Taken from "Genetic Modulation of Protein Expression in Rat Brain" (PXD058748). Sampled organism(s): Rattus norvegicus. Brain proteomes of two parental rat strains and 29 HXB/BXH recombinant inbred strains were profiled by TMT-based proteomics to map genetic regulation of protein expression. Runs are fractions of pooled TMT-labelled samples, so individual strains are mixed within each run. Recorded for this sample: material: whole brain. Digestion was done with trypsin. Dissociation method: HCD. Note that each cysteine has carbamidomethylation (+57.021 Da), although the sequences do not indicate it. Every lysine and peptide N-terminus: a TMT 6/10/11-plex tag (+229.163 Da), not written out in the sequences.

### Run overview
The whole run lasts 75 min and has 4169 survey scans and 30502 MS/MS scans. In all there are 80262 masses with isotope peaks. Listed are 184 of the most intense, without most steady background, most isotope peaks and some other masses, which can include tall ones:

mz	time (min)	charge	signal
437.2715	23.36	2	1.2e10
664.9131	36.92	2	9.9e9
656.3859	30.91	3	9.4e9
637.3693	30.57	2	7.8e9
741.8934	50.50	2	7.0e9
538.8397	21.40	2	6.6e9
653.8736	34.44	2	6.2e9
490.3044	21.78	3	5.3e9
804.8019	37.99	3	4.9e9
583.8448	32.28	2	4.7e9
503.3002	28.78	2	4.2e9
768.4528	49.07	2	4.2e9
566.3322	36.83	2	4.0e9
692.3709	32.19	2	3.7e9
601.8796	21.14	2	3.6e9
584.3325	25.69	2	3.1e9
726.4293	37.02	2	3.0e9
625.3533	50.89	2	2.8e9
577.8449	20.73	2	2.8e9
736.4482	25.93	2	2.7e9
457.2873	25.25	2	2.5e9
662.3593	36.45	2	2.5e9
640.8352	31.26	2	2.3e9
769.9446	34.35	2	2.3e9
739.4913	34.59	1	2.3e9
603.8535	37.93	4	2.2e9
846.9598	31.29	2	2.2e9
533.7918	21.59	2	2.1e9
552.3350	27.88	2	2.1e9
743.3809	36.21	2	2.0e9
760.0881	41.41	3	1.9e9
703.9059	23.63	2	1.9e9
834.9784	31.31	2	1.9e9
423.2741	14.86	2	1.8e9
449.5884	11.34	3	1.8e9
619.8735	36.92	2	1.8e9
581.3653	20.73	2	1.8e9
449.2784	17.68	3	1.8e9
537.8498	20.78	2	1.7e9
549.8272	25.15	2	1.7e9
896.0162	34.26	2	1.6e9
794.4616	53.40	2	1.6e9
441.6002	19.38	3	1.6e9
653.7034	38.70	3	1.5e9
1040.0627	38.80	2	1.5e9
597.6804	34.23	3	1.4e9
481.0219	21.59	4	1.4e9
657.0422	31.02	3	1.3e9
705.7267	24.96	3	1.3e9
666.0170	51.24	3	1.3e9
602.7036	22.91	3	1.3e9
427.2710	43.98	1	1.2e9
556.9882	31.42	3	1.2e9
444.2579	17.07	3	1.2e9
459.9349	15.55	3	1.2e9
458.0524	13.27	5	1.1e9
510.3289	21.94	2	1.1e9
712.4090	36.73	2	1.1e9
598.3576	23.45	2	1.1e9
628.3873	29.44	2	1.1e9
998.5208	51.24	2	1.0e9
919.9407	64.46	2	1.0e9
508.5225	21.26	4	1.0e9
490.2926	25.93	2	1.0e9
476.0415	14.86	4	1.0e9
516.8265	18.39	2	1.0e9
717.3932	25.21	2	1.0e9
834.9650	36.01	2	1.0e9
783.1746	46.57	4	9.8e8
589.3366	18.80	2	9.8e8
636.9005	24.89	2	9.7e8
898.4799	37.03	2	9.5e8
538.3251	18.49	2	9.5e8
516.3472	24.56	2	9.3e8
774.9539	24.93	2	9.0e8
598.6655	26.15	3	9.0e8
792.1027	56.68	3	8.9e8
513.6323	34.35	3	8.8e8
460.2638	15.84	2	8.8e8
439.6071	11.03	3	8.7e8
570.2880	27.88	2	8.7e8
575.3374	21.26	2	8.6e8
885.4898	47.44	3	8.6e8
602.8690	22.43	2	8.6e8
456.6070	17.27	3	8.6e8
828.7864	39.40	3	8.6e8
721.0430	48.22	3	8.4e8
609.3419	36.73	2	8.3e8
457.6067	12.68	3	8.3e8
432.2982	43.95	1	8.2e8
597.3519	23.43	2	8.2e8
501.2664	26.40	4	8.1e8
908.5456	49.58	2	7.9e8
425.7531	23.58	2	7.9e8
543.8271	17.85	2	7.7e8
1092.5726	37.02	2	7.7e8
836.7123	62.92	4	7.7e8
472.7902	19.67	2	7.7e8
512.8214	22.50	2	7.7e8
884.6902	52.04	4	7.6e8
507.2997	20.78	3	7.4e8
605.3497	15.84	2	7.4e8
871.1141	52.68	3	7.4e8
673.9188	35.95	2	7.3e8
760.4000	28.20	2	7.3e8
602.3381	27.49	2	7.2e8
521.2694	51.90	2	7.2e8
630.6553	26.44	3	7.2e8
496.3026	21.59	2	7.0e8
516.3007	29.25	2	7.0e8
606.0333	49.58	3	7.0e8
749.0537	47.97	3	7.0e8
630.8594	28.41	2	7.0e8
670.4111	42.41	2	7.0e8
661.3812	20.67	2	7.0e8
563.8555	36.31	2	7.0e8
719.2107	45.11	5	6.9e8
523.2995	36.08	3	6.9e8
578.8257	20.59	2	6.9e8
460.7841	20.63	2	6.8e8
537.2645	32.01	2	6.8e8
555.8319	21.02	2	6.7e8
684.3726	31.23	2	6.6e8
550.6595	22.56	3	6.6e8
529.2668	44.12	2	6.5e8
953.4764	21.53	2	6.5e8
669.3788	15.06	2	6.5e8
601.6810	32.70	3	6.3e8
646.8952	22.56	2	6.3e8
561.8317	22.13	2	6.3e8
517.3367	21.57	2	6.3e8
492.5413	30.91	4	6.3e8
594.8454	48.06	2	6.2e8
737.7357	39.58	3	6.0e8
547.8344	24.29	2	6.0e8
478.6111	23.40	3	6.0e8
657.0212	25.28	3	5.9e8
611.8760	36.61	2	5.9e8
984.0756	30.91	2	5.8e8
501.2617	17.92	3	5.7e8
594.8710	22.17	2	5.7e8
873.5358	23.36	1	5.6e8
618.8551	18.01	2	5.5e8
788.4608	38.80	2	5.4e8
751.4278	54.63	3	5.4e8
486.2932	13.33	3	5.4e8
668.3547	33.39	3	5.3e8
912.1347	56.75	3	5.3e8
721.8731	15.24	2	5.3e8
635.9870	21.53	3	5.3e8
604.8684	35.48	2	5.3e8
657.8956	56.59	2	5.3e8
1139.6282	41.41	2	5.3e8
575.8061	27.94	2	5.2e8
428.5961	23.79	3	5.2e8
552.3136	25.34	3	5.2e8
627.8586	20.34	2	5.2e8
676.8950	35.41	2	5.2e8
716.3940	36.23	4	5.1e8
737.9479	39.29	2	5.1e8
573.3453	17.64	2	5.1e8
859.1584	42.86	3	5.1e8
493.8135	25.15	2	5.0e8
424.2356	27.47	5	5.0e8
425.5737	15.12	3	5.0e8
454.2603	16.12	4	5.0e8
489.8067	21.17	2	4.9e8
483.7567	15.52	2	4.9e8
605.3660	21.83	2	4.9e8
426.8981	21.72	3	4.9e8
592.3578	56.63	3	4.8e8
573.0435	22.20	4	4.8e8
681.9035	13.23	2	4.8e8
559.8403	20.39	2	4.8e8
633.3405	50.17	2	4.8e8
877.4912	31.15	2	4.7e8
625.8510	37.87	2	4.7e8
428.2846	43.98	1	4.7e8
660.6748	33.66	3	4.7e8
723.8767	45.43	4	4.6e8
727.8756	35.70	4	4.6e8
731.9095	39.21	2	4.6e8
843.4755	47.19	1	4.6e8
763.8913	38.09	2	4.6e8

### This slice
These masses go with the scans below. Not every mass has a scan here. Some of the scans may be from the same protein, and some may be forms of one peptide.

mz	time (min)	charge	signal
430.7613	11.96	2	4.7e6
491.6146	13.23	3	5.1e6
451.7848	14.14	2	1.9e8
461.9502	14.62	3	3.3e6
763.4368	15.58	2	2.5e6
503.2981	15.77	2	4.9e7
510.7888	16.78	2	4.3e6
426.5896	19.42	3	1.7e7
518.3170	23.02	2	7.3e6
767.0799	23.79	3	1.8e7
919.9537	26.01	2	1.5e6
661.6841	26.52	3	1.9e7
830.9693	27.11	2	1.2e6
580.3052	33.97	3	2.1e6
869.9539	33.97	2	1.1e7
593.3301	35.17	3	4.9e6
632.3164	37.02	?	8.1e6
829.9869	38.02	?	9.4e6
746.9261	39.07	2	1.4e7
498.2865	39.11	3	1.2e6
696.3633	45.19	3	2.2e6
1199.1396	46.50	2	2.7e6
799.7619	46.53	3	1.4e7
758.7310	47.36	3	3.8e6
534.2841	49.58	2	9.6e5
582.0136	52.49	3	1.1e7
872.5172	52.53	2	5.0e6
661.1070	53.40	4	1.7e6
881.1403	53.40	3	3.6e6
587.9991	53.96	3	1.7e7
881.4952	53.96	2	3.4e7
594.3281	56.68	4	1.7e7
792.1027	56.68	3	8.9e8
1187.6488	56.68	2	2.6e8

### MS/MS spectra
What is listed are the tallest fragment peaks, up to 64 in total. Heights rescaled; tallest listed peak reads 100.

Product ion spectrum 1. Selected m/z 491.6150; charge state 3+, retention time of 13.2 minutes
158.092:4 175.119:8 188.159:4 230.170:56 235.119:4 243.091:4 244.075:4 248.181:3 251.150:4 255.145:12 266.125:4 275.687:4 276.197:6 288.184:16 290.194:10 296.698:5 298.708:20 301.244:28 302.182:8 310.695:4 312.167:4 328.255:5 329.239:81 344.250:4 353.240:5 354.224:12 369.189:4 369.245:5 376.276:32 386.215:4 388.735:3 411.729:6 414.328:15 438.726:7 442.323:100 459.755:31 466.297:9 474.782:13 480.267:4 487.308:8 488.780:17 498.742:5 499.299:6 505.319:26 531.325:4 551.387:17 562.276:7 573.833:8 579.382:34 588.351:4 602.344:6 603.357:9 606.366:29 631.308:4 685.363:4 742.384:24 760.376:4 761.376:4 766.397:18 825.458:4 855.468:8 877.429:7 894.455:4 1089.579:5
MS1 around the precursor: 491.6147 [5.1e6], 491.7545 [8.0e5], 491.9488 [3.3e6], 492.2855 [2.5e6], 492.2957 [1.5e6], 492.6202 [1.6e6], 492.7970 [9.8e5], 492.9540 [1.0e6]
Labelled peaks: intact tag at 230.170, int IH at 251.150, int HQ at 266.125, b3(2+) at 290.194, a1 at 301.244, b1 at 329.239, b4(2+) at 354.224, y1 at 376.276, a2 at 414.328, y5-H2O(2+) at 438.726, b2 at 442.323, y2-H2O at 487.308, y2 at 505.319, a3 at 551.387, b3 at 579.382, y3-H2O at 588.351, y3 at 606.366, y4 at 766.397, y5-NH3 at 877.429, y5 at 894.455
Shortlist: {"VIHQCTEK": "very high"}
Probable second peptide in the scan: RPHIGGELGGPR/3 at m/z 492.29, with y1 at 175.119, y4 at 386.215, y5 at 499.299, y7 at 685.363, y8 at 742.384, y9 at 855.468, y11 at 1089.579

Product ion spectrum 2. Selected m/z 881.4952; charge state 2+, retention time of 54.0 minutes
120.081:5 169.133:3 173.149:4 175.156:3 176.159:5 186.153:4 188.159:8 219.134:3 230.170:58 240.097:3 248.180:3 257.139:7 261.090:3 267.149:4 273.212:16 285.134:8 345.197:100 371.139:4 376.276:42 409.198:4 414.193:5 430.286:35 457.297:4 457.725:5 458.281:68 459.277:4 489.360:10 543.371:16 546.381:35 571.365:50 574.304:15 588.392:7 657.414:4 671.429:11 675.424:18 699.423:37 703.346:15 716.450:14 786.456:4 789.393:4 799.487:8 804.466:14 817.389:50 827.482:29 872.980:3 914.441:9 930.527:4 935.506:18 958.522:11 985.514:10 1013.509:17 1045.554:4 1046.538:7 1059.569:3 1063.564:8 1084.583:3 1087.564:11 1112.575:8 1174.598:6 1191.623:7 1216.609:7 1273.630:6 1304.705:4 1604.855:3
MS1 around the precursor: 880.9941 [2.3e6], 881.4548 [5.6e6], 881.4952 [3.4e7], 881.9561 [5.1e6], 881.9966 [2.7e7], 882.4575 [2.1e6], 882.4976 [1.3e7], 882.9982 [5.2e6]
Labelled peaks: intact tag at 230.170, int ME at 261.090, b1 at 345.197, y1 at 376.276, a2 at 430.286, b2 at 458.281, y2 at 489.360, a3 at 543.371, y3 at 546.381, b3 at 571.365, y4-H2O at 657.414, a4 at 671.429, y4 at 675.424, b4 at 699.423, y5-H2O at 786.456, a5 at 799.487, y5 at 804.466, b5 at 827.482, precursor-NH3(2+) at 872.980, a6 at 930.527, y6 at 935.506, b6 at 958.522, y7-H2O at 1045.554, y7-NH3 at 1046.538, a7 at 1059.569, y7 at 1063.564, b7 at 1087.564, y8-NH3 at 1174.598, y8 at 1191.623, b8 at 1216.609, b9 at 1273.630, y9 at 1304.705
Shortlist: {"DLLQQMEEGLK": "very high"}

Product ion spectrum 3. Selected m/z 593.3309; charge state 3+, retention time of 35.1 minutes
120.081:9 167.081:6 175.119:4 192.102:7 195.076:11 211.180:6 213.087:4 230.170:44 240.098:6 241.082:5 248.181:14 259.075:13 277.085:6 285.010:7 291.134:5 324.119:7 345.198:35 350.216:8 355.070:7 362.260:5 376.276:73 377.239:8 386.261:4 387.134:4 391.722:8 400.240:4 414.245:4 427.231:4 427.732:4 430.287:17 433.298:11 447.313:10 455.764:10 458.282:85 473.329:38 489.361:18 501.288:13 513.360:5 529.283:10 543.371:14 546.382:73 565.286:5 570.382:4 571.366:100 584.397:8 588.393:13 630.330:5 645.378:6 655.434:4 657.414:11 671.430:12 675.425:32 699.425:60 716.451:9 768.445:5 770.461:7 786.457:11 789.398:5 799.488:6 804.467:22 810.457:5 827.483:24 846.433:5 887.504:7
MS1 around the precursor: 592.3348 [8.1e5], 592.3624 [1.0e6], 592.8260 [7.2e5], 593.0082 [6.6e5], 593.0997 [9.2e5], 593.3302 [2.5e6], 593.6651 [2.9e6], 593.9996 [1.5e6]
Compared with scan 2, the neutral mass is about 16.00 Da heavier. Shared peaks include scan 2's b3, b4, b5, y1, y2, y3, y4 and y5.
Labelled peaks: intact tag at 230.170, int M(+15.99)E-H2O at 259.075, int M(+15.99)E at 277.085, b1 at 345.198, y1 at 376.276, a2 at 430.287, b2 at 458.282, y2 at 489.361, a3 at 543.371, y3 at 546.382, b3 at 571.366, y4-H2O at 657.414, a4 at 671.430, y4 at 675.425, b4 at 699.425, y5-H2O at 786.457, a5 at 799.488, y5 at 804.467, b5-NH3 at 810.457, b5 at 827.483, y6-CH4SO at 887.504
Shortlist: {"DLLQQM(+15.99)EEGLK": "very high"}

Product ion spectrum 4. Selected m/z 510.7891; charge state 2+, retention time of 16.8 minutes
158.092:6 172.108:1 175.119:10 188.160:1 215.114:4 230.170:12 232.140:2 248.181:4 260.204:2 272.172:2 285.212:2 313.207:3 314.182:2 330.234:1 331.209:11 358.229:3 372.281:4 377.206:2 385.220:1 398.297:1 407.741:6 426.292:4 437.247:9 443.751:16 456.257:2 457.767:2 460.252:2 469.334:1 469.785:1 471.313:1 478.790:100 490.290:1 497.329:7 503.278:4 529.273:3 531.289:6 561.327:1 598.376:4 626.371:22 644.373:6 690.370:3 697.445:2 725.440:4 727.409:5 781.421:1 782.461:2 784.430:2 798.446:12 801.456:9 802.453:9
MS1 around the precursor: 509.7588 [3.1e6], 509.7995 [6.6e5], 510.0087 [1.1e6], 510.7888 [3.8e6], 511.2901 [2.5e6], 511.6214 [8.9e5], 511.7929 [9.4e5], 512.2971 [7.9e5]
Labelled peaks: y1-NH3 at 158.092, y1 at 175.119, y2-NH3 at 215.114, intact tag at 230.170, y2 at 232.140, y3-NH3 at 314.182, y3 at 331.209, b1 at 377.206, b2-CH4SO at 426.292, y4 at 460.252, precursor-CH4SO(2+) at 478.790, b2 at 490.290, b3-CH4SO at 497.329, y5 at 531.289, b3 at 561.327, b4-CH4SO at 626.371, y6 at 644.373, b4 at 690.370, b5-CH4SO at 725.440, b6-CH4SO at 782.461
Shortlist: {"M(+15.99)LAEVGR": "very high"}

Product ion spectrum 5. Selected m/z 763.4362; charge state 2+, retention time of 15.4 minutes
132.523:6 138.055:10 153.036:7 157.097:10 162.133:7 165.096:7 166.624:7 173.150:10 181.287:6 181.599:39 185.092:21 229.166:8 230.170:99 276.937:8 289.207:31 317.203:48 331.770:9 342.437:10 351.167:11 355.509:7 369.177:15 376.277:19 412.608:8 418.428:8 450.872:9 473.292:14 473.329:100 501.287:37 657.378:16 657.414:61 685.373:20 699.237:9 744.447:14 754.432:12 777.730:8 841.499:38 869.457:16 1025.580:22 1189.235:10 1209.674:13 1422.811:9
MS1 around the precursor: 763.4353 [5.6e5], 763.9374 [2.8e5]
Labelled peaks: int PS-CO at 157.097, int PS at 185.092, intact tag at 230.170, a1 at 289.207, b1 at 317.203, int PSPS at 369.177, y1 at 376.277, a3 at 473.292, y2 at 473.329, b3 at 501.287, a5 at 657.378, y4 at 657.414, b5 at 685.373, y5 at 744.447, precursor-H2O(2+) at 754.432, y6 at 841.499, b7 at 869.457, y8 at 1025.580, y10 at 1209.674
Shortlist: {"SPSPSPSPSPK": "very high"}

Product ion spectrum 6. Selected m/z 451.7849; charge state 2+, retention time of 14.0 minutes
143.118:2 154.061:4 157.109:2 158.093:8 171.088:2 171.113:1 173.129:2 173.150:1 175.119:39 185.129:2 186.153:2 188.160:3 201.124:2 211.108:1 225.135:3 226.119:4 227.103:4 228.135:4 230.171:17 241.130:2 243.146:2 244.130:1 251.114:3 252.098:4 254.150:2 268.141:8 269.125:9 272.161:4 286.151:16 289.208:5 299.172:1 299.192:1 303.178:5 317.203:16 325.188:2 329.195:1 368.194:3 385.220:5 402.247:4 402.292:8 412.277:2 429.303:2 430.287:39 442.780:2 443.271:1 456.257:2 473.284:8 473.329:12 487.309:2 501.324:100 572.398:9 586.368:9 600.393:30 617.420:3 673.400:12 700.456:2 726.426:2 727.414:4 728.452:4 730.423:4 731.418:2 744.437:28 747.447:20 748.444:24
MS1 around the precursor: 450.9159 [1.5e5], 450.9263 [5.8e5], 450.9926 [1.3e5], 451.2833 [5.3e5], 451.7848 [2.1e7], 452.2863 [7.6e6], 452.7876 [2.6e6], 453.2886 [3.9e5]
Labelled peaks: int AV-CO at 143.118, y1-H2O at 157.109, y1-NH3 at 158.093, int AV at 171.113, y1 at 175.119, int LA at 185.129, int AVG at 228.135, intact tag at 230.171, y3-NH3 at 286.151, a1 at 289.208, int AVGA at 299.172, y3 at 303.178, b1 at 317.203, y4-NH3 at 385.220, y4 at 402.247, a2 at 402.292, b2-H2O at 412.277, b2 at 430.287, precursor-H2O(2+) at 442.780, precursor-NH3(2+) at 443.271, y5-NH3 at 456.257, y5 at 473.284, a3 at 473.329, b3 at 501.324, a4 at 572.398, y6 at 586.368, b4 at 600.393, a6 at 700.456, b6 at 728.452
Shortlist: {"SLAVGAR": "high"}

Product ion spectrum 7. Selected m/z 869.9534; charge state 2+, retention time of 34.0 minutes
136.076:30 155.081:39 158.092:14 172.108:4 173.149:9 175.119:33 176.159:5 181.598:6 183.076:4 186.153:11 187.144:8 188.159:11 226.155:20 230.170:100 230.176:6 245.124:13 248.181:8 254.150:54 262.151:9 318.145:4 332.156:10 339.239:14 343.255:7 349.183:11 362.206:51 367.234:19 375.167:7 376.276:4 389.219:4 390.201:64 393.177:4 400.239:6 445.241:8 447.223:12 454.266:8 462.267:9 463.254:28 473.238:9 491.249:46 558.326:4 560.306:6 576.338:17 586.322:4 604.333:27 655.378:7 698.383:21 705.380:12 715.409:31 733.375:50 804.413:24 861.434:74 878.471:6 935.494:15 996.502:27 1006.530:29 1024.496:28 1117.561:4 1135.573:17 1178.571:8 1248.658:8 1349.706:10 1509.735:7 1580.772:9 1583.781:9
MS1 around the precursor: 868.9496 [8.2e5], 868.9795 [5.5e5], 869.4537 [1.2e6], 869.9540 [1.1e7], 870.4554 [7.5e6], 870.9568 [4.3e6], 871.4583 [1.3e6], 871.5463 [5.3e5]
Labelled peaks: Y immonium at 136.076, int PG at 155.081, y1-NH3 at 158.092, y1 at 175.119, intact tag at 230.170, y2-NH3 at 245.124, int PGV at 254.150, y2 at 262.151, int GYP at 318.145, y3-NH3 at 332.156, y3 at 349.183, a1 at 362.206, int PGVL at 367.234, int GYPG at 375.167, b1 at 390.201, y4-NH3 at 445.241, int PGVLS at 454.266, y4 at 462.267, a2 at 463.254, b2-H2O at 473.238, b2 at 491.249, a3 at 576.338, b3-H2O at 586.322, b3 at 604.333, y7-NH3 at 698.383, a4 at 705.380, y7 at 715.409, b4 at 733.375, b5 at 804.413, b6 at 861.434, y8 at 878.471, y9 at 935.494, a7 at 996.502, y10 at 1006.530, b7 at 1024.496, y11-H2O at 1117.561, y11 at 1135.573, b9 at 1178.571, y12 at 1248.658, y13 at 1349.706
Shortlist: {"CTIEAGYPGVLSSR": "very high"}

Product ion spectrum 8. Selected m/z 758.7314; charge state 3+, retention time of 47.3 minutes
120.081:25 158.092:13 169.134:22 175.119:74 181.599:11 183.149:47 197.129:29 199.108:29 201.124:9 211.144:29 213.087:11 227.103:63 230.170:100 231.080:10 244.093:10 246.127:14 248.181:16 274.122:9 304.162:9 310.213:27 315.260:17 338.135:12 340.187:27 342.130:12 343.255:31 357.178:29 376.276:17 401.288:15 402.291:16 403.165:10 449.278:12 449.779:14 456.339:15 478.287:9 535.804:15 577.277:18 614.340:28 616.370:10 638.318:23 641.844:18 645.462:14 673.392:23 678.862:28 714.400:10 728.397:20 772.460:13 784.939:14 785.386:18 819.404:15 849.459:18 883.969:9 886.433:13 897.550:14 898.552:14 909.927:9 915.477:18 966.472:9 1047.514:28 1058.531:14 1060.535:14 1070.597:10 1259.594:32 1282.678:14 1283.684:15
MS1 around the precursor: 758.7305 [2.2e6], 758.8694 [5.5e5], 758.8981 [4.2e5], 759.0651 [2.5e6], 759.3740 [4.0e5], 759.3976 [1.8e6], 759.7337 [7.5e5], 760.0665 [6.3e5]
Labelled peaks: y1-NH3 at 158.092, y1 at 175.119, intact tag at 230.170, y2 at 304.162, a1 at 315.260, int PDE at 342.130, b1 at 343.255, int LEC at 403.165, b2 at 456.339, y4 at 577.277, b9(2+) at 614.340, b3 at 616.370, b4 at 673.392, b10(2+) at 678.862, b11(2+) at 728.397, b5 at 772.460, b12(2+) at 784.939, y6 at 819.404, b13(2+) at 849.459, y15(2+) at 909.927, y16(2+) at 966.472, y8 at 1047.514, y10 at 1259.594
Shortlist: {"LICGVSRPDEVLECIER": "very high"}

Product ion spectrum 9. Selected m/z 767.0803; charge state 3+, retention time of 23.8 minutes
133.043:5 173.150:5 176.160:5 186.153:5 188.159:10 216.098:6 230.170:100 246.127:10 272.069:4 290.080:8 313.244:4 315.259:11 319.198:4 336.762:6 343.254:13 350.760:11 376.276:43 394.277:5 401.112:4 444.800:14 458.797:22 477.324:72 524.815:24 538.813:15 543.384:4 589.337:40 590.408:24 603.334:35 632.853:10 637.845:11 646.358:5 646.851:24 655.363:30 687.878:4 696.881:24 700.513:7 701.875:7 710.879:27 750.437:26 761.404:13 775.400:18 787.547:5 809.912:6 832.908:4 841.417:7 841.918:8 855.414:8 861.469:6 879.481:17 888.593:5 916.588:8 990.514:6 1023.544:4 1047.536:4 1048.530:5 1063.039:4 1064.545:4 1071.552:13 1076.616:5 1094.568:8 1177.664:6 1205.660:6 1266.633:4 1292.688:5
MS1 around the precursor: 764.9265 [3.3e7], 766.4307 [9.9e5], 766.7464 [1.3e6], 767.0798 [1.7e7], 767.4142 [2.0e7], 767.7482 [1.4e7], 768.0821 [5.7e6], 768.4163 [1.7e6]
Labelled peaks: C(cam) immonium at 133.043, int SQ at 216.098, intact tag at 230.170, int EC-H2O at 272.069, int EC at 290.080, a1 at 315.259, b1 at 343.254, b2(2+) at 350.760, y1 at 376.276, b3(2+) at 394.277, b4(2+) at 458.797, y2 at 477.324, b5(2+) at 538.813, y3 at 590.408, b6(2+) at 603.334, b7-H2O(2+) at 637.845, b7(2+) at 646.851, b2 at 700.513, b8-H2O(2+) at 701.875, b8(2+) at 710.879, y4 at 750.437, precursor-NH3(3+) at 761.404, b9(2+) at 775.400, b3 at 787.547, b10(2+) at 855.414, y5-H2O at 861.469, y5 at 879.481, a4 at 888.593, b4 at 916.588, y6-NH3 at 990.514, b5 at 1076.616, y7 at 1094.568, a6 at 1177.664, b6 at 1205.660, b7 at 1292.688
Shortlist: {"LKSECESQECITK": "very high"}

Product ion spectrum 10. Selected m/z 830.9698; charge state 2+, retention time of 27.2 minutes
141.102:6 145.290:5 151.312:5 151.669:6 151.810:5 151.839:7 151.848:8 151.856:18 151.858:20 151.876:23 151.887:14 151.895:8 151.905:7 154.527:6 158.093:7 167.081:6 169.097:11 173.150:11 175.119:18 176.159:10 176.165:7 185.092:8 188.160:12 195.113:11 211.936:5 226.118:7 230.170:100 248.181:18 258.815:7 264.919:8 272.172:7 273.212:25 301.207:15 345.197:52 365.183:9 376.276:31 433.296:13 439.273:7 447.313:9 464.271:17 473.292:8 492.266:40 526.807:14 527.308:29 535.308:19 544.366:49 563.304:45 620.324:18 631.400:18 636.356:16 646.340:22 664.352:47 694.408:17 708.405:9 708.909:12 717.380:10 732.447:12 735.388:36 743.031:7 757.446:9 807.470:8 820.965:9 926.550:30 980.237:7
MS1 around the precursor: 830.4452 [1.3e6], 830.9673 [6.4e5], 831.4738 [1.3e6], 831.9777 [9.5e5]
Labelled peaks: int AP-CO at 141.102, int SP-H2O at 167.081, int AP at 169.097, int SP at 185.092, int PP at 195.113, intact tag at 230.170, b1 at 345.197, y1 at 376.276, y2 at 447.313, a2 at 464.271, b2 at 492.266, a3 at 535.308, y3 at 544.366, b3 at 563.304, y4 at 631.400, a4 at 636.356, b4-H2O at 646.340, b4 at 664.352, b5-H2O at 717.380, y5 at 732.447, b5 at 735.388, y7 at 926.550
Shortlist: {"DFATAPPTSPAK": "very high"}

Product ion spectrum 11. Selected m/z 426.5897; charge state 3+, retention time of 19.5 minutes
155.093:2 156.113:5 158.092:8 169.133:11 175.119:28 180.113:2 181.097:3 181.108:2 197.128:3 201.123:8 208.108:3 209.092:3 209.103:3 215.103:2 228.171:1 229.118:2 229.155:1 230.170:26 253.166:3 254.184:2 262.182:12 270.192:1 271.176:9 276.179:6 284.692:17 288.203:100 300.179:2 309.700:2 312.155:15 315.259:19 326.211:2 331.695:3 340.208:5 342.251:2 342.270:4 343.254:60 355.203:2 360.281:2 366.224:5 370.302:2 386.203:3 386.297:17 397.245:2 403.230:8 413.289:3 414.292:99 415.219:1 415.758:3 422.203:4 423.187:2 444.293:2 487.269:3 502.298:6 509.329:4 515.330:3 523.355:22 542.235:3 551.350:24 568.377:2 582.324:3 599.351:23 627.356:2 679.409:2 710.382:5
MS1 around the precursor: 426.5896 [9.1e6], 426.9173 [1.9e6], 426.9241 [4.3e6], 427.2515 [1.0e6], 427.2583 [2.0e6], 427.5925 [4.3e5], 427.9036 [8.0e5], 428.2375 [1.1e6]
Labelled peaks: y1-NH3 at 158.092, int PV-CO at 169.133, y1 at 175.119, int AH-CO at 181.108, int PV at 197.128, int DL-CO at 201.123, int AH at 209.103, int VD at 215.103, int DL at 229.118, intact tag at 230.170, y2-H2O at 270.192, y2-NH3 at 271.176, b3(2+) at 276.179, y2 at 288.203, y5(2+) at 300.179, int PVD at 312.155, a1 at 315.259, b4-NH3(2+) at 331.695, b4(2+) at 340.208, b1 at 343.254, y6-H2O(2+) at 355.203, y3-NH3 at 386.203, a2 at 386.297, y3 at 403.230, b2 at 414.292, b7-NH3(2+) at 487.269, y4 at 502.298, a3 at 523.355, b3 at 551.350, y5-NH3 at 582.324, y5 at 599.351, b4 at 679.409, y6-NH3 at 710.382
Shortlist: {"LAHQPVDLR": "very high"}

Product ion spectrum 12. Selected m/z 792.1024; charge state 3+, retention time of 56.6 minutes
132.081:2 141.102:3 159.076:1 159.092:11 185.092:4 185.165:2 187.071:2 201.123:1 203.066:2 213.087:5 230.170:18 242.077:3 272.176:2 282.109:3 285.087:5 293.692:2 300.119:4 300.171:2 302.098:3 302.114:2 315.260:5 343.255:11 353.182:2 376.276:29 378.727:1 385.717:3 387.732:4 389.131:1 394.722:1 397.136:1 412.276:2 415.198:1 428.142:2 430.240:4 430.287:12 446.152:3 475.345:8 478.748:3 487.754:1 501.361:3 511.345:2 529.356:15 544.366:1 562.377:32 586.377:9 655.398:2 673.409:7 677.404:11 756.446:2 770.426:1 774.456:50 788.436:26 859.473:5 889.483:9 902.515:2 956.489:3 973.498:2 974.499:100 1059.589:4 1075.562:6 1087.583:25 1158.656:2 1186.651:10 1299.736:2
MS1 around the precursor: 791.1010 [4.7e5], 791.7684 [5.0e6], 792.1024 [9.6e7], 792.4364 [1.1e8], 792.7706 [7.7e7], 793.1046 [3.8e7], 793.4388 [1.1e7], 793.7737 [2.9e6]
Labelled peaks: int DA-CO at 159.076, W immonium at 159.092, int DP-CO at 185.092, int DA at 187.071, int SD at 203.066, int DP at 213.087, intact tag at 230.170, int IW-CO at 272.176, int PDS-H2O at 282.109, int PDS at 300.119, int IW at 300.171, int DAD at 302.098, int WD at 302.114, a1 at 315.260, b1 at 343.255, y1 at 376.276, y5-H2O(2+) at 378.727, y5(2+) at 387.732, int SDAD at 389.131, b2-H2O at 412.276, int IWD at 415.198, b2 at 430.287, y2 at 475.345, a3 at 501.361, b3-H2O at 511.345, b3 at 529.356, y3-H2O at 544.366, y3 at 562.377, b4 at 586.377, b5-H2O at 655.398, b5 at 673.409, y4 at 677.404, y5-H2O at 756.446, b6-H2O at 770.426, y5 at 774.456, b6 at 788.436, b7 at 859.473, y6 at 889.483, b8-H2O at 956.489, b8 at 974.499, a9 at 1059.589, y7 at 1075.562, b9 at 1087.583, a10 at 1158.656, b10 at 1186.651, b11 at 1299.736
Shortlist: {"ISVGSDADLVIWDPDSVK": "very high"}

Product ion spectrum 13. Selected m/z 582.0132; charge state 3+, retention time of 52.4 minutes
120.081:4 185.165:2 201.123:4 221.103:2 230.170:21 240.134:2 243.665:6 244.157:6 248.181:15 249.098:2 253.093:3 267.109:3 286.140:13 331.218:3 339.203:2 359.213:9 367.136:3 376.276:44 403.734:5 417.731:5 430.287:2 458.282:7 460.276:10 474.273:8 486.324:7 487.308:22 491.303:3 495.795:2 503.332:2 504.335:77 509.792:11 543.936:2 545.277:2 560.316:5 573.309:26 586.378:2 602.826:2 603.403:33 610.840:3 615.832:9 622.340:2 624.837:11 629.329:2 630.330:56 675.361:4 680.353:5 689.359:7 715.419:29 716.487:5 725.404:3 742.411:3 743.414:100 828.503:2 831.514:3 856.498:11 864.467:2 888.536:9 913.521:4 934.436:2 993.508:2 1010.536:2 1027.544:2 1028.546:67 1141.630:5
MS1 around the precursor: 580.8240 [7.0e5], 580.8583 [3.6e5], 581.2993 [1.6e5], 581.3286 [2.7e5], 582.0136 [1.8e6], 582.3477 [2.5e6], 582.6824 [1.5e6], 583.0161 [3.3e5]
Labelled peaks: intact tag at 230.170, y2-NH3(2+) at 244.157, int DGL at 286.140, a1 at 331.218, b1 at 359.213, y1 at 376.276, a2 at 430.287, b2 at 458.282, y2-H2O at 486.324, y2-NH3 at 487.308, y2 at 504.335, b3 at 573.309, y3 at 603.403, b4 at 630.330, a5 at 715.419, y4 at 716.487, b5-H2O at 725.404, b5 at 743.414, a6 at 828.503, y5 at 831.514, b6 at 856.498, y6 at 888.536, b7 at 913.521, b8-H2O at 1010.536, b8 at 1028.546, b9 at 1141.630
Shortlist: {"EVDGLIGDLVQK": "very high"}

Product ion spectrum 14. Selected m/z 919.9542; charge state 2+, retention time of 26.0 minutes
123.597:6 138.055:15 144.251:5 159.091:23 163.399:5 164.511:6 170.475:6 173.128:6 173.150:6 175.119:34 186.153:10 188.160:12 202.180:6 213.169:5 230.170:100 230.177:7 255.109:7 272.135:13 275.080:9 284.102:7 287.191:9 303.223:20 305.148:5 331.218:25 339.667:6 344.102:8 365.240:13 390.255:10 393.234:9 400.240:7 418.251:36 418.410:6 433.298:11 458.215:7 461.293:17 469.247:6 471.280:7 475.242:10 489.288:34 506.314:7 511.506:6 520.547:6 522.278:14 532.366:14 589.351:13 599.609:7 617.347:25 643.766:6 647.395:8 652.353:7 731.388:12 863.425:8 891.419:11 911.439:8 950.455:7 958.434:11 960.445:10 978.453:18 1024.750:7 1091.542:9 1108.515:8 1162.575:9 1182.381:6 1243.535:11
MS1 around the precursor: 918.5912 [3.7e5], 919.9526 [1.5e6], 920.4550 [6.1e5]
Labelled peaks: W immonium at 159.091, y1 at 175.119, intact tag at 230.170, y2-NH3 at 272.135, int NC at 275.080, a1 at 303.223, b1 at 331.218, a2 at 390.255, b2-H2O at 400.240, b2 at 418.251, y3-NH3 at 458.215, a3 at 461.293, b3-H2O at 471.280, y3 at 475.242, b3 at 489.288, a4 at 589.351, b4 at 617.347, b5 at 731.388, a6 at 863.425, b6 at 891.419, precursor-NH3(2+) at 911.439, a7 at 950.455, b7-H2O at 960.445, b7 at 978.453, b8 at 1091.542, y9 at 1108.515, b9 at 1162.575
Shortlist: {"TSAQNCSLATTWNR": "very high"}

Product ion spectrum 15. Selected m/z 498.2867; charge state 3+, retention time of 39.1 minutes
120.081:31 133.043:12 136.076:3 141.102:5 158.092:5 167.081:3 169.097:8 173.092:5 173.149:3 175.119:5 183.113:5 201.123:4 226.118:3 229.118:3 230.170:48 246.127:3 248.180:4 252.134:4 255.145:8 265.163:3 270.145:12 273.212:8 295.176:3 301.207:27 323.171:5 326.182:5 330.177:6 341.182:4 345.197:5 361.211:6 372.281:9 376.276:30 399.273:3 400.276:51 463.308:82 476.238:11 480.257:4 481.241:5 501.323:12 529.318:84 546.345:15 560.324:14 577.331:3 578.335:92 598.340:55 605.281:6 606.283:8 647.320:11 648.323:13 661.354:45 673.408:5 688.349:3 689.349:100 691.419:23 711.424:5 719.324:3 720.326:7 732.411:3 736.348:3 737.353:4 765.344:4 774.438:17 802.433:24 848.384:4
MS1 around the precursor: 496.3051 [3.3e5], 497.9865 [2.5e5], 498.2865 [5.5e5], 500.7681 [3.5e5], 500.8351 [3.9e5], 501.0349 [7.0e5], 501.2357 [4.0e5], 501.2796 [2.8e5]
Labelled peaks: C(cam) immonium at 133.043, int VE-CO at 201.123, int VE at 229.118, intact tag at 230.170, a1 at 273.212, b1 at 301.207, a2 at 372.281, y1 at 376.276, b2 at 400.276, y2 at 463.308, a3 at 501.323, b3 at 529.318, y3-H2O at 560.324, y3 at 578.335, a4 at 661.354, y4-H2O at 673.408, b4 at 689.349, y4 at 691.419, a5 at 774.438, b5 at 802.433
Shortlist: {"AVECLLDSK": "very high"}

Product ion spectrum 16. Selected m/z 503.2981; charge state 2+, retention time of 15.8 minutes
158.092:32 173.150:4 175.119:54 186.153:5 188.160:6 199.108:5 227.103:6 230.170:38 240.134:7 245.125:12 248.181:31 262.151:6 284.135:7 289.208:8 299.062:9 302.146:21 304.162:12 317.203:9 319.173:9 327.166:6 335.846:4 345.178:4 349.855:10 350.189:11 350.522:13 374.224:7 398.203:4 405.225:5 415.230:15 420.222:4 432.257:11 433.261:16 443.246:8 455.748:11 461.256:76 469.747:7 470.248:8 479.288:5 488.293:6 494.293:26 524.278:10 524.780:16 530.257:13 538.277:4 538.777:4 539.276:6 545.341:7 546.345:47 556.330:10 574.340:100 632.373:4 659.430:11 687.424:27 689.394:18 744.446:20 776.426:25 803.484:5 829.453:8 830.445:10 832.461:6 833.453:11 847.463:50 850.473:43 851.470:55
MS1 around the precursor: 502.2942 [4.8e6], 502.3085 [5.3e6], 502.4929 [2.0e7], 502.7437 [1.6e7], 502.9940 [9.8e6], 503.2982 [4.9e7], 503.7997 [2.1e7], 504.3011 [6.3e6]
Labelled peaks: y1-NH3 at 158.092, y1 at 175.119, intact tag at 230.170, y2-NH3 at 245.125, y2 at 262.151, a1 at 289.208, y3-NH3 at 302.146, b1 at 317.203, y3 at 319.173, b2 at 374.224, y4-NH3 at 415.230, y4 at 432.257, a3 at 433.261, b3-H2O at 443.246, b3 at 461.256, precursor-H2O(2+) at 494.293, y5 at 545.341, a4 at 546.345, b4-H2O at 556.330, b4 at 574.340, y6 at 632.373, a5 at 659.430, b5 at 687.424, y7 at 689.394, b6 at 744.446
Shortlist: {"SGSIIGSR": "very high"}

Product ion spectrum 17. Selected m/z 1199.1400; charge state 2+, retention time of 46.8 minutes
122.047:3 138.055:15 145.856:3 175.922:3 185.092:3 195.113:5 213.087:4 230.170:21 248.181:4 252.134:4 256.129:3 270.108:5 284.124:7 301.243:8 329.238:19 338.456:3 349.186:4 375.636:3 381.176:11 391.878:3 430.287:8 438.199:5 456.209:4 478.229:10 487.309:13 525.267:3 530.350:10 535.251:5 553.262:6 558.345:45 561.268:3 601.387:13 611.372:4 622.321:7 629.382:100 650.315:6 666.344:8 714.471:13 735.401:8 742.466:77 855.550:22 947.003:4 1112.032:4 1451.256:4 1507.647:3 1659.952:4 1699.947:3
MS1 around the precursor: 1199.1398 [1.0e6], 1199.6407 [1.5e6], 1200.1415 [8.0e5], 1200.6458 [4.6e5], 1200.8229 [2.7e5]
Labelled peaks: int PP at 195.113, intact tag at 230.170, int PPG at 252.134, int PGE at 284.124, a1 at 301.243, b1 at 329.238, int PPPG at 349.186, int PPGE at 381.176, b2 at 430.287, int PGETA at 456.209, int PPPGE at 478.229, b3 at 487.309, a4 at 530.350, int PPGETA at 553.262, b4 at 558.345, a5 at 601.387, b5-H2O at 611.372, b5 at 629.382, a6 at 714.471, b6 at 742.466, b7 at 855.550
Shortlist: {"VTGAALIPPPGETALASSGQTTE": "high"}

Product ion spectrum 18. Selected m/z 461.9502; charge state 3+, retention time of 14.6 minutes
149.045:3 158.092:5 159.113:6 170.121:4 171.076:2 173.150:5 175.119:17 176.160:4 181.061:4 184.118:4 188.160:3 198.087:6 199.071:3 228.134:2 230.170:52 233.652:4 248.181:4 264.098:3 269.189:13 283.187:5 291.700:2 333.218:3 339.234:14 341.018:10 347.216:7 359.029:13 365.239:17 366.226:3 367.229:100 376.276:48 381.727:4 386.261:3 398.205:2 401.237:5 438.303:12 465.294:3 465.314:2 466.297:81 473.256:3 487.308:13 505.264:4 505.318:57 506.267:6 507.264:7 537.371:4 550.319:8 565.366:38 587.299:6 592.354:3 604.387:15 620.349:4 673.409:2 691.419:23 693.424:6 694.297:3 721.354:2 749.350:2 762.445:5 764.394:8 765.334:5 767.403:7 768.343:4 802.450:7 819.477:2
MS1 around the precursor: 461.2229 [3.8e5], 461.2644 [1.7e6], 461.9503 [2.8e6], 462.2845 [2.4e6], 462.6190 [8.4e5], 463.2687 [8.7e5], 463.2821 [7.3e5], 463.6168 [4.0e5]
Labelled peaks: b1(2+) at 184.118, int VQ at 228.134, intact tag at 230.170, b2(2+) at 233.652, b3(2+) at 283.187, a1 at 339.234, b4(2+) at 347.216, b1 at 367.229, y1 at 376.276, b5-H2O(2+) at 381.727, y5-H2O(2+) at 401.237, a2 at 438.303, b2 at 466.297, y2-H2O at 487.308, y2 at 505.318, a3 at 537.371, b3 at 565.366, y3 at 604.387, y4-H2O at 673.409, y4 at 691.419, b4 at 693.424, b5-H2O at 762.445, y5-NH3 at 802.450, y5 at 819.477
Shortlist: {"HVVQSVEK": "very high"}

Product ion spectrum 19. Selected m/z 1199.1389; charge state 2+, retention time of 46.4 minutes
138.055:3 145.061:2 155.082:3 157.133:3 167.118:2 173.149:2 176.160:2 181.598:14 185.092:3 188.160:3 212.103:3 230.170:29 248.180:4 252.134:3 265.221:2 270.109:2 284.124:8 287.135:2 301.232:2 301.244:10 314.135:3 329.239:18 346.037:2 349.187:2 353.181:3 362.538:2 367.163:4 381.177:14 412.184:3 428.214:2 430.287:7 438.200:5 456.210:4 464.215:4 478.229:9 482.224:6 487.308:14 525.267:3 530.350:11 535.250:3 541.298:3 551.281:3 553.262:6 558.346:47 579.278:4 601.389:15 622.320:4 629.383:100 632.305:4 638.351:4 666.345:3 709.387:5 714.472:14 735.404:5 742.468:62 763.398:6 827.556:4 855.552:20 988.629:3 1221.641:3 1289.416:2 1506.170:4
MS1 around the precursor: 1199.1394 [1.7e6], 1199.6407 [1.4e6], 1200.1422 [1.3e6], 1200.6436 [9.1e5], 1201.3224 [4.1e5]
The same precursor as scan 17 and at about the same time. Shared peaks include that scan's b1, b2, b3, b4, b5, b6 and b7.
Labelled peaks: int SG at 145.061, int PG at 155.082, intact tag at 230.170, int PPG at 252.134, int PGE at 284.124, int GQT at 287.135, a1 at 301.244, b1 at 329.239, int PPPG at 349.187, int PPGE at 381.177, b2 at 430.287, int PGETA at 456.210, int PPPGE at 478.229, int PPGET at 482.224, b3 at 487.308, a4 at 530.350, int PPGETA at 553.262, b4 at 558.346, int PPPGET at 579.278, a5 at 601.389, b5 at 629.383, a6 at 714.472, b6 at 742.468, a7 at 827.556, b7 at 855.552
Shortlist: {"VTGAALIPPPGETALASSGQTTE": "high"}

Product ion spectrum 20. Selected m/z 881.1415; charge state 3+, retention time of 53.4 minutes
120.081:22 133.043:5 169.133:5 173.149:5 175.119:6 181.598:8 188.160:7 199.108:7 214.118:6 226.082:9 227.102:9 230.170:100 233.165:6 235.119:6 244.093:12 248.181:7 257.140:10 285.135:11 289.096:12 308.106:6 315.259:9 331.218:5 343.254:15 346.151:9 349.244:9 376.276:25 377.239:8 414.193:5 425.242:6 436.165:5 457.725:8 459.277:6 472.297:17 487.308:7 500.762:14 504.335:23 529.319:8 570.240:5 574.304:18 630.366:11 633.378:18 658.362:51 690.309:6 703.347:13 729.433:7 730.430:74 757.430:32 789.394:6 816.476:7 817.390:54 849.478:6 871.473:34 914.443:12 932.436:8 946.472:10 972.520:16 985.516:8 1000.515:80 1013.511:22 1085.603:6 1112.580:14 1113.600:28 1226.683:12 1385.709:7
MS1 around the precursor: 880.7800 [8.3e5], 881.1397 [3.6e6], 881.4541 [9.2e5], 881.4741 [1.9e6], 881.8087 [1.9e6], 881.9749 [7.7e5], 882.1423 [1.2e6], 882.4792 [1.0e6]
Labelled peaks: F immonium at 120.081, C(cam) immonium at 133.043, int PE-CO at 199.108, int VN at 214.118, int NE-H2O at 226.082, int PE at 227.102, intact tag at 230.170, int HP at 235.119, int NE at 244.093, int CQ at 289.096, int FC at 308.106, a1 at 315.259, b1 at 343.254, y1 at 376.276, y5-H2O(2+) at 425.242, int FCQ at 436.165, b2 at 472.297, y2-NH3 at 487.308, y2 at 504.335, b3 at 529.319, a4 at 630.366, y3 at 633.378, b4 at 658.362, a5 at 729.433, y4 at 730.430, b5 at 757.430, y5-H2O at 849.478, b6 at 871.473, a7 at 972.520, b7 at 1000.515, a8 at 1085.603, b8 at 1113.600, b9 at 1226.683
Shortlist: {"IEGEVNEILFCQLHPEQK": "very high"}

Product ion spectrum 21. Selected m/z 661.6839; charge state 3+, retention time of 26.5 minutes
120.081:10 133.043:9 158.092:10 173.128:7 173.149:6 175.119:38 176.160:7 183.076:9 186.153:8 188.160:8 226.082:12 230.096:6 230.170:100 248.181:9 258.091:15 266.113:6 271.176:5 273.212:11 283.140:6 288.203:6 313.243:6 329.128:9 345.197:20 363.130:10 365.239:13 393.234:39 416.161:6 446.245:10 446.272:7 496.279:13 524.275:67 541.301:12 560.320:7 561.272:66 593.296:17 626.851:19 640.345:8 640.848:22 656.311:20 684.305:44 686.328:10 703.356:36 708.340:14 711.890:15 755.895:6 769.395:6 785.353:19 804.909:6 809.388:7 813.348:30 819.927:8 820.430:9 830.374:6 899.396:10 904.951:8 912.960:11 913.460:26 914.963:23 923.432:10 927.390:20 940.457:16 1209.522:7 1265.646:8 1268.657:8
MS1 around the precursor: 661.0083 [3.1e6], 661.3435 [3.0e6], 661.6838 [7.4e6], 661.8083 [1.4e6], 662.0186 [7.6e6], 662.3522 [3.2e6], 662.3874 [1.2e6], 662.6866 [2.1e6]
Labelled peaks: F immonium at 120.081, C(cam) immonium at 133.043, y1-NH3 at 158.092, y1 at 175.119, intact tag at 230.170, y2-NH3 at 271.176, y2 at 288.203, int PCA at 329.128, b1 at 345.197, int PCAS at 416.161, b2 at 446.245, y4 at 446.272, b3 at 561.272, b7(2+) at 640.848, y6-NH3 at 686.328, y6 at 703.356, b4 at 708.340, y10(2+) at 711.890, b9(2+) at 769.395, b10(2+) at 804.909, b5 at 809.388, y12(2+) at 819.927, y12(2+) M+1 at 820.430, b6 at 923.432
Shortlist: {"DTDFTNKPCASLR": "very high"}

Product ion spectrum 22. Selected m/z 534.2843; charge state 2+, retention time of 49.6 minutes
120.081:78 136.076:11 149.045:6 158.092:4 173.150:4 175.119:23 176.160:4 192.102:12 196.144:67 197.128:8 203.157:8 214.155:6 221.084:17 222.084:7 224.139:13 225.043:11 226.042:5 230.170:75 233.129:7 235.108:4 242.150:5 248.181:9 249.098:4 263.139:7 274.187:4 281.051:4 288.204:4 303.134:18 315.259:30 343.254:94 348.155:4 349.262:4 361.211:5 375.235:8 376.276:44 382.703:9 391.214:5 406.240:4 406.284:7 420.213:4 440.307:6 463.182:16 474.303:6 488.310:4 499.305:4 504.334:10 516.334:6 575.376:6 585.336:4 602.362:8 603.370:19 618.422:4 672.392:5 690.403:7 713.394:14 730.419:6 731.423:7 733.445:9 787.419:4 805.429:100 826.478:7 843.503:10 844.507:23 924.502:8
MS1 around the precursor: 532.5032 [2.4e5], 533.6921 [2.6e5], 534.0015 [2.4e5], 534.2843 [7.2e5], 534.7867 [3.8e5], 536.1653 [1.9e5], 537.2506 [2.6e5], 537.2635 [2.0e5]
Labelled peaks: F immonium at 120.081, Y immonium at 136.076, intact tag at 230.170, y2 at 263.139, a1 at 315.259, b1 at 343.254, int PYS at 348.155, b2 at 440.307, int PYSD at 463.182, a3 at 575.376, b3 at 603.370, b4-H2O at 672.392, b4 at 690.403, b5-H2O at 787.419, b5 at 805.429
Shortlist: {"LPYSDFP": "high"}

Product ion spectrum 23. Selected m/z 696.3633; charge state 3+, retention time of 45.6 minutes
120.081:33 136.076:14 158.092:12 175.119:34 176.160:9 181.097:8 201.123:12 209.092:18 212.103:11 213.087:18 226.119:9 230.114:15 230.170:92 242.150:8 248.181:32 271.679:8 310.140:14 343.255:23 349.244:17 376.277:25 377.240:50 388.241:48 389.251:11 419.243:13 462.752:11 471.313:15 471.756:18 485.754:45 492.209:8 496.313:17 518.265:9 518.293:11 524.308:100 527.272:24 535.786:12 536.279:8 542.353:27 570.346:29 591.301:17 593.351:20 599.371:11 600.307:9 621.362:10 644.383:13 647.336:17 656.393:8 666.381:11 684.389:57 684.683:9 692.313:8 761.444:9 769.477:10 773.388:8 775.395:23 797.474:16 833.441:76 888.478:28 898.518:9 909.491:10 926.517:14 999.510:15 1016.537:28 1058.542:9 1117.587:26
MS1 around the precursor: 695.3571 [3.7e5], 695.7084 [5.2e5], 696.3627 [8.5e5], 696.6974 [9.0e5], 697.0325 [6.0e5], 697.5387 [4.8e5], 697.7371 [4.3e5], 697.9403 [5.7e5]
Labelled peaks: F immonium at 120.081, y1-NH3 at 158.092, y1 at 175.119, int TQ-H2O at 212.103, int PD at 213.087, int TQ at 230.114, intact tag at 230.170, int QL at 242.150, int PPD at 310.140, a1 at 349.244, b1 at 377.240, y3 at 389.251, b6(2+) at 485.754, a2 at 496.313, y4 at 518.293, b2 at 524.308, b7-H2O(2+) at 527.272, b7(2+) at 536.279, b8-H2O(2+) at 591.301, b8(2+) at 600.307, b3 at 621.362, y5 at 647.336, y13-H2O(2+) at 773.388, y6 at 775.395, b5 at 833.441, y7 at 888.478, y8-NH3 at 999.510, y8 at 1016.537, y9 at 1117.587
Shortlist: {"FFPPDHTQLQEELTR": "very high"}

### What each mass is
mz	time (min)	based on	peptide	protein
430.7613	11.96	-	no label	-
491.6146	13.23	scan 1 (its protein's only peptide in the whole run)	VIHQCTEK	Cyp4x1 (rests on one peptide)
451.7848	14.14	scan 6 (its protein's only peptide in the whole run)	SLAVGAR	Similar to MGC15476 protein (Predicted) (A6J8D4) (rests on one peptide)
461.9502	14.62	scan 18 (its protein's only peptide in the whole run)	HVVQSVEK	Scaf8 (rests on one peptide)
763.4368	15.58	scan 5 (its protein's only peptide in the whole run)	SPSPSPSPSPK	Rtp4 (rests on one peptide)
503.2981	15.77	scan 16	SGSIIGSR	Srsf7
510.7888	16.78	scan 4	M(+15.99)LAEVGR	Mettl13
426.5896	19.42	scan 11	LAHQPVDLR	Atg2b
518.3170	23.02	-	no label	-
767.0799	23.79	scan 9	LKSECESQECITK	Lancl2
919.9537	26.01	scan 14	TSAQNCSLATTWNR	Mrpl37
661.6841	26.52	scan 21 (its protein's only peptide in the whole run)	DTDFTNKPCASLR	Ehbp1 (rests on one peptide)
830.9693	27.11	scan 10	DFATAPPTSPAK	Atg2b
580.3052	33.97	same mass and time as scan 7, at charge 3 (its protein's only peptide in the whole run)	CTIEAGYPGVLSSR	Rlbp1 (rests on one peptide)
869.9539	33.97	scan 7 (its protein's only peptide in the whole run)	CTIEAGYPGVLSSR	Rlbp1 (rests on one peptide)
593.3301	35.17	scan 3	DLLQQM(+15.99)EEGLK	Lancl2
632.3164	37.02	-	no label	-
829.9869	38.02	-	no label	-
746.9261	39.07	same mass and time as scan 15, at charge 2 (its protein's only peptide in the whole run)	AVECLLDSK	Sec62 (rests on one peptide)
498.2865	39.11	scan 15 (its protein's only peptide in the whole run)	AVECLLDSK	Sec62 (rests on one peptide)
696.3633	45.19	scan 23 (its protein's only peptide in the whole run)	FFPPDHTQLQEELTR	Farp1 (rests on one peptide)
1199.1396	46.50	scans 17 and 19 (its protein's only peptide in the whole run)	VTGAALIPPPGETALASSGQTTE	Ndufaf3 (rests on one peptide)
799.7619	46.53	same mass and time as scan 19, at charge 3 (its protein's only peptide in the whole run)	VTGAALIPPPGETALASSGQTTE	Ndufaf3 (rests on one peptide)
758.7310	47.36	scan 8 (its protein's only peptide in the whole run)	LICGVSRPDEVLECIER	Qtrt2 (rests on one peptide)
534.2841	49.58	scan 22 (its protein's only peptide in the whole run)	LPYSDFP	Mrpl4 (rests on one peptide)
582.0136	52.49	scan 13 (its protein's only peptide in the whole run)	EVDGLIGDLVQK	Enpp4 (rests on one peptide)
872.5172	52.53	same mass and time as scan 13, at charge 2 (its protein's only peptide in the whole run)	EVDGLIGDLVQK	Enpp4 (rests on one peptide)
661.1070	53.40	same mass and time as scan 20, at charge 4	IEGEVNEILFCQLHPEQK	Mettl13
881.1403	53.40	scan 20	IEGEVNEILFCQLHPEQK	Mettl13
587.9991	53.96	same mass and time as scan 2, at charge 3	DLLQQMEEGLK	Lancl2
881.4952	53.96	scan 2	DLLQQMEEGLK	Lancl2
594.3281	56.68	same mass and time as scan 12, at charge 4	ISVGSDADLVIWDPDSVK	Dpysl2
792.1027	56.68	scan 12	ISVGSDADLVIWDPDSVK	Dpysl2
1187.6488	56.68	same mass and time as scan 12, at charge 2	ISVGSDADLVIWDPDSVK	Dpysl2

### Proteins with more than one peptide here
- Scans 2, 3 and 9: 2 peptides of LanC like glutathione S-transferase 2 (Lancl2, A0ABK0LJ32). These scans cover residues 147-157 and 229-241 of its 514 residues.
- Scans 4 and 20: 2 peptides of eEF1A lysine and N-terminal methyltransferase (Mettl13, A0A8I5ZV13). These scans cover residues 142-148 and 648-665 of its 705 residues.
- Scans 10 and 11: 2 peptides of Autophagy related 2B (Atg2b, F1MAF8). These scans cover residues 1563-1574 and 1980-1988 of its 2076 residues.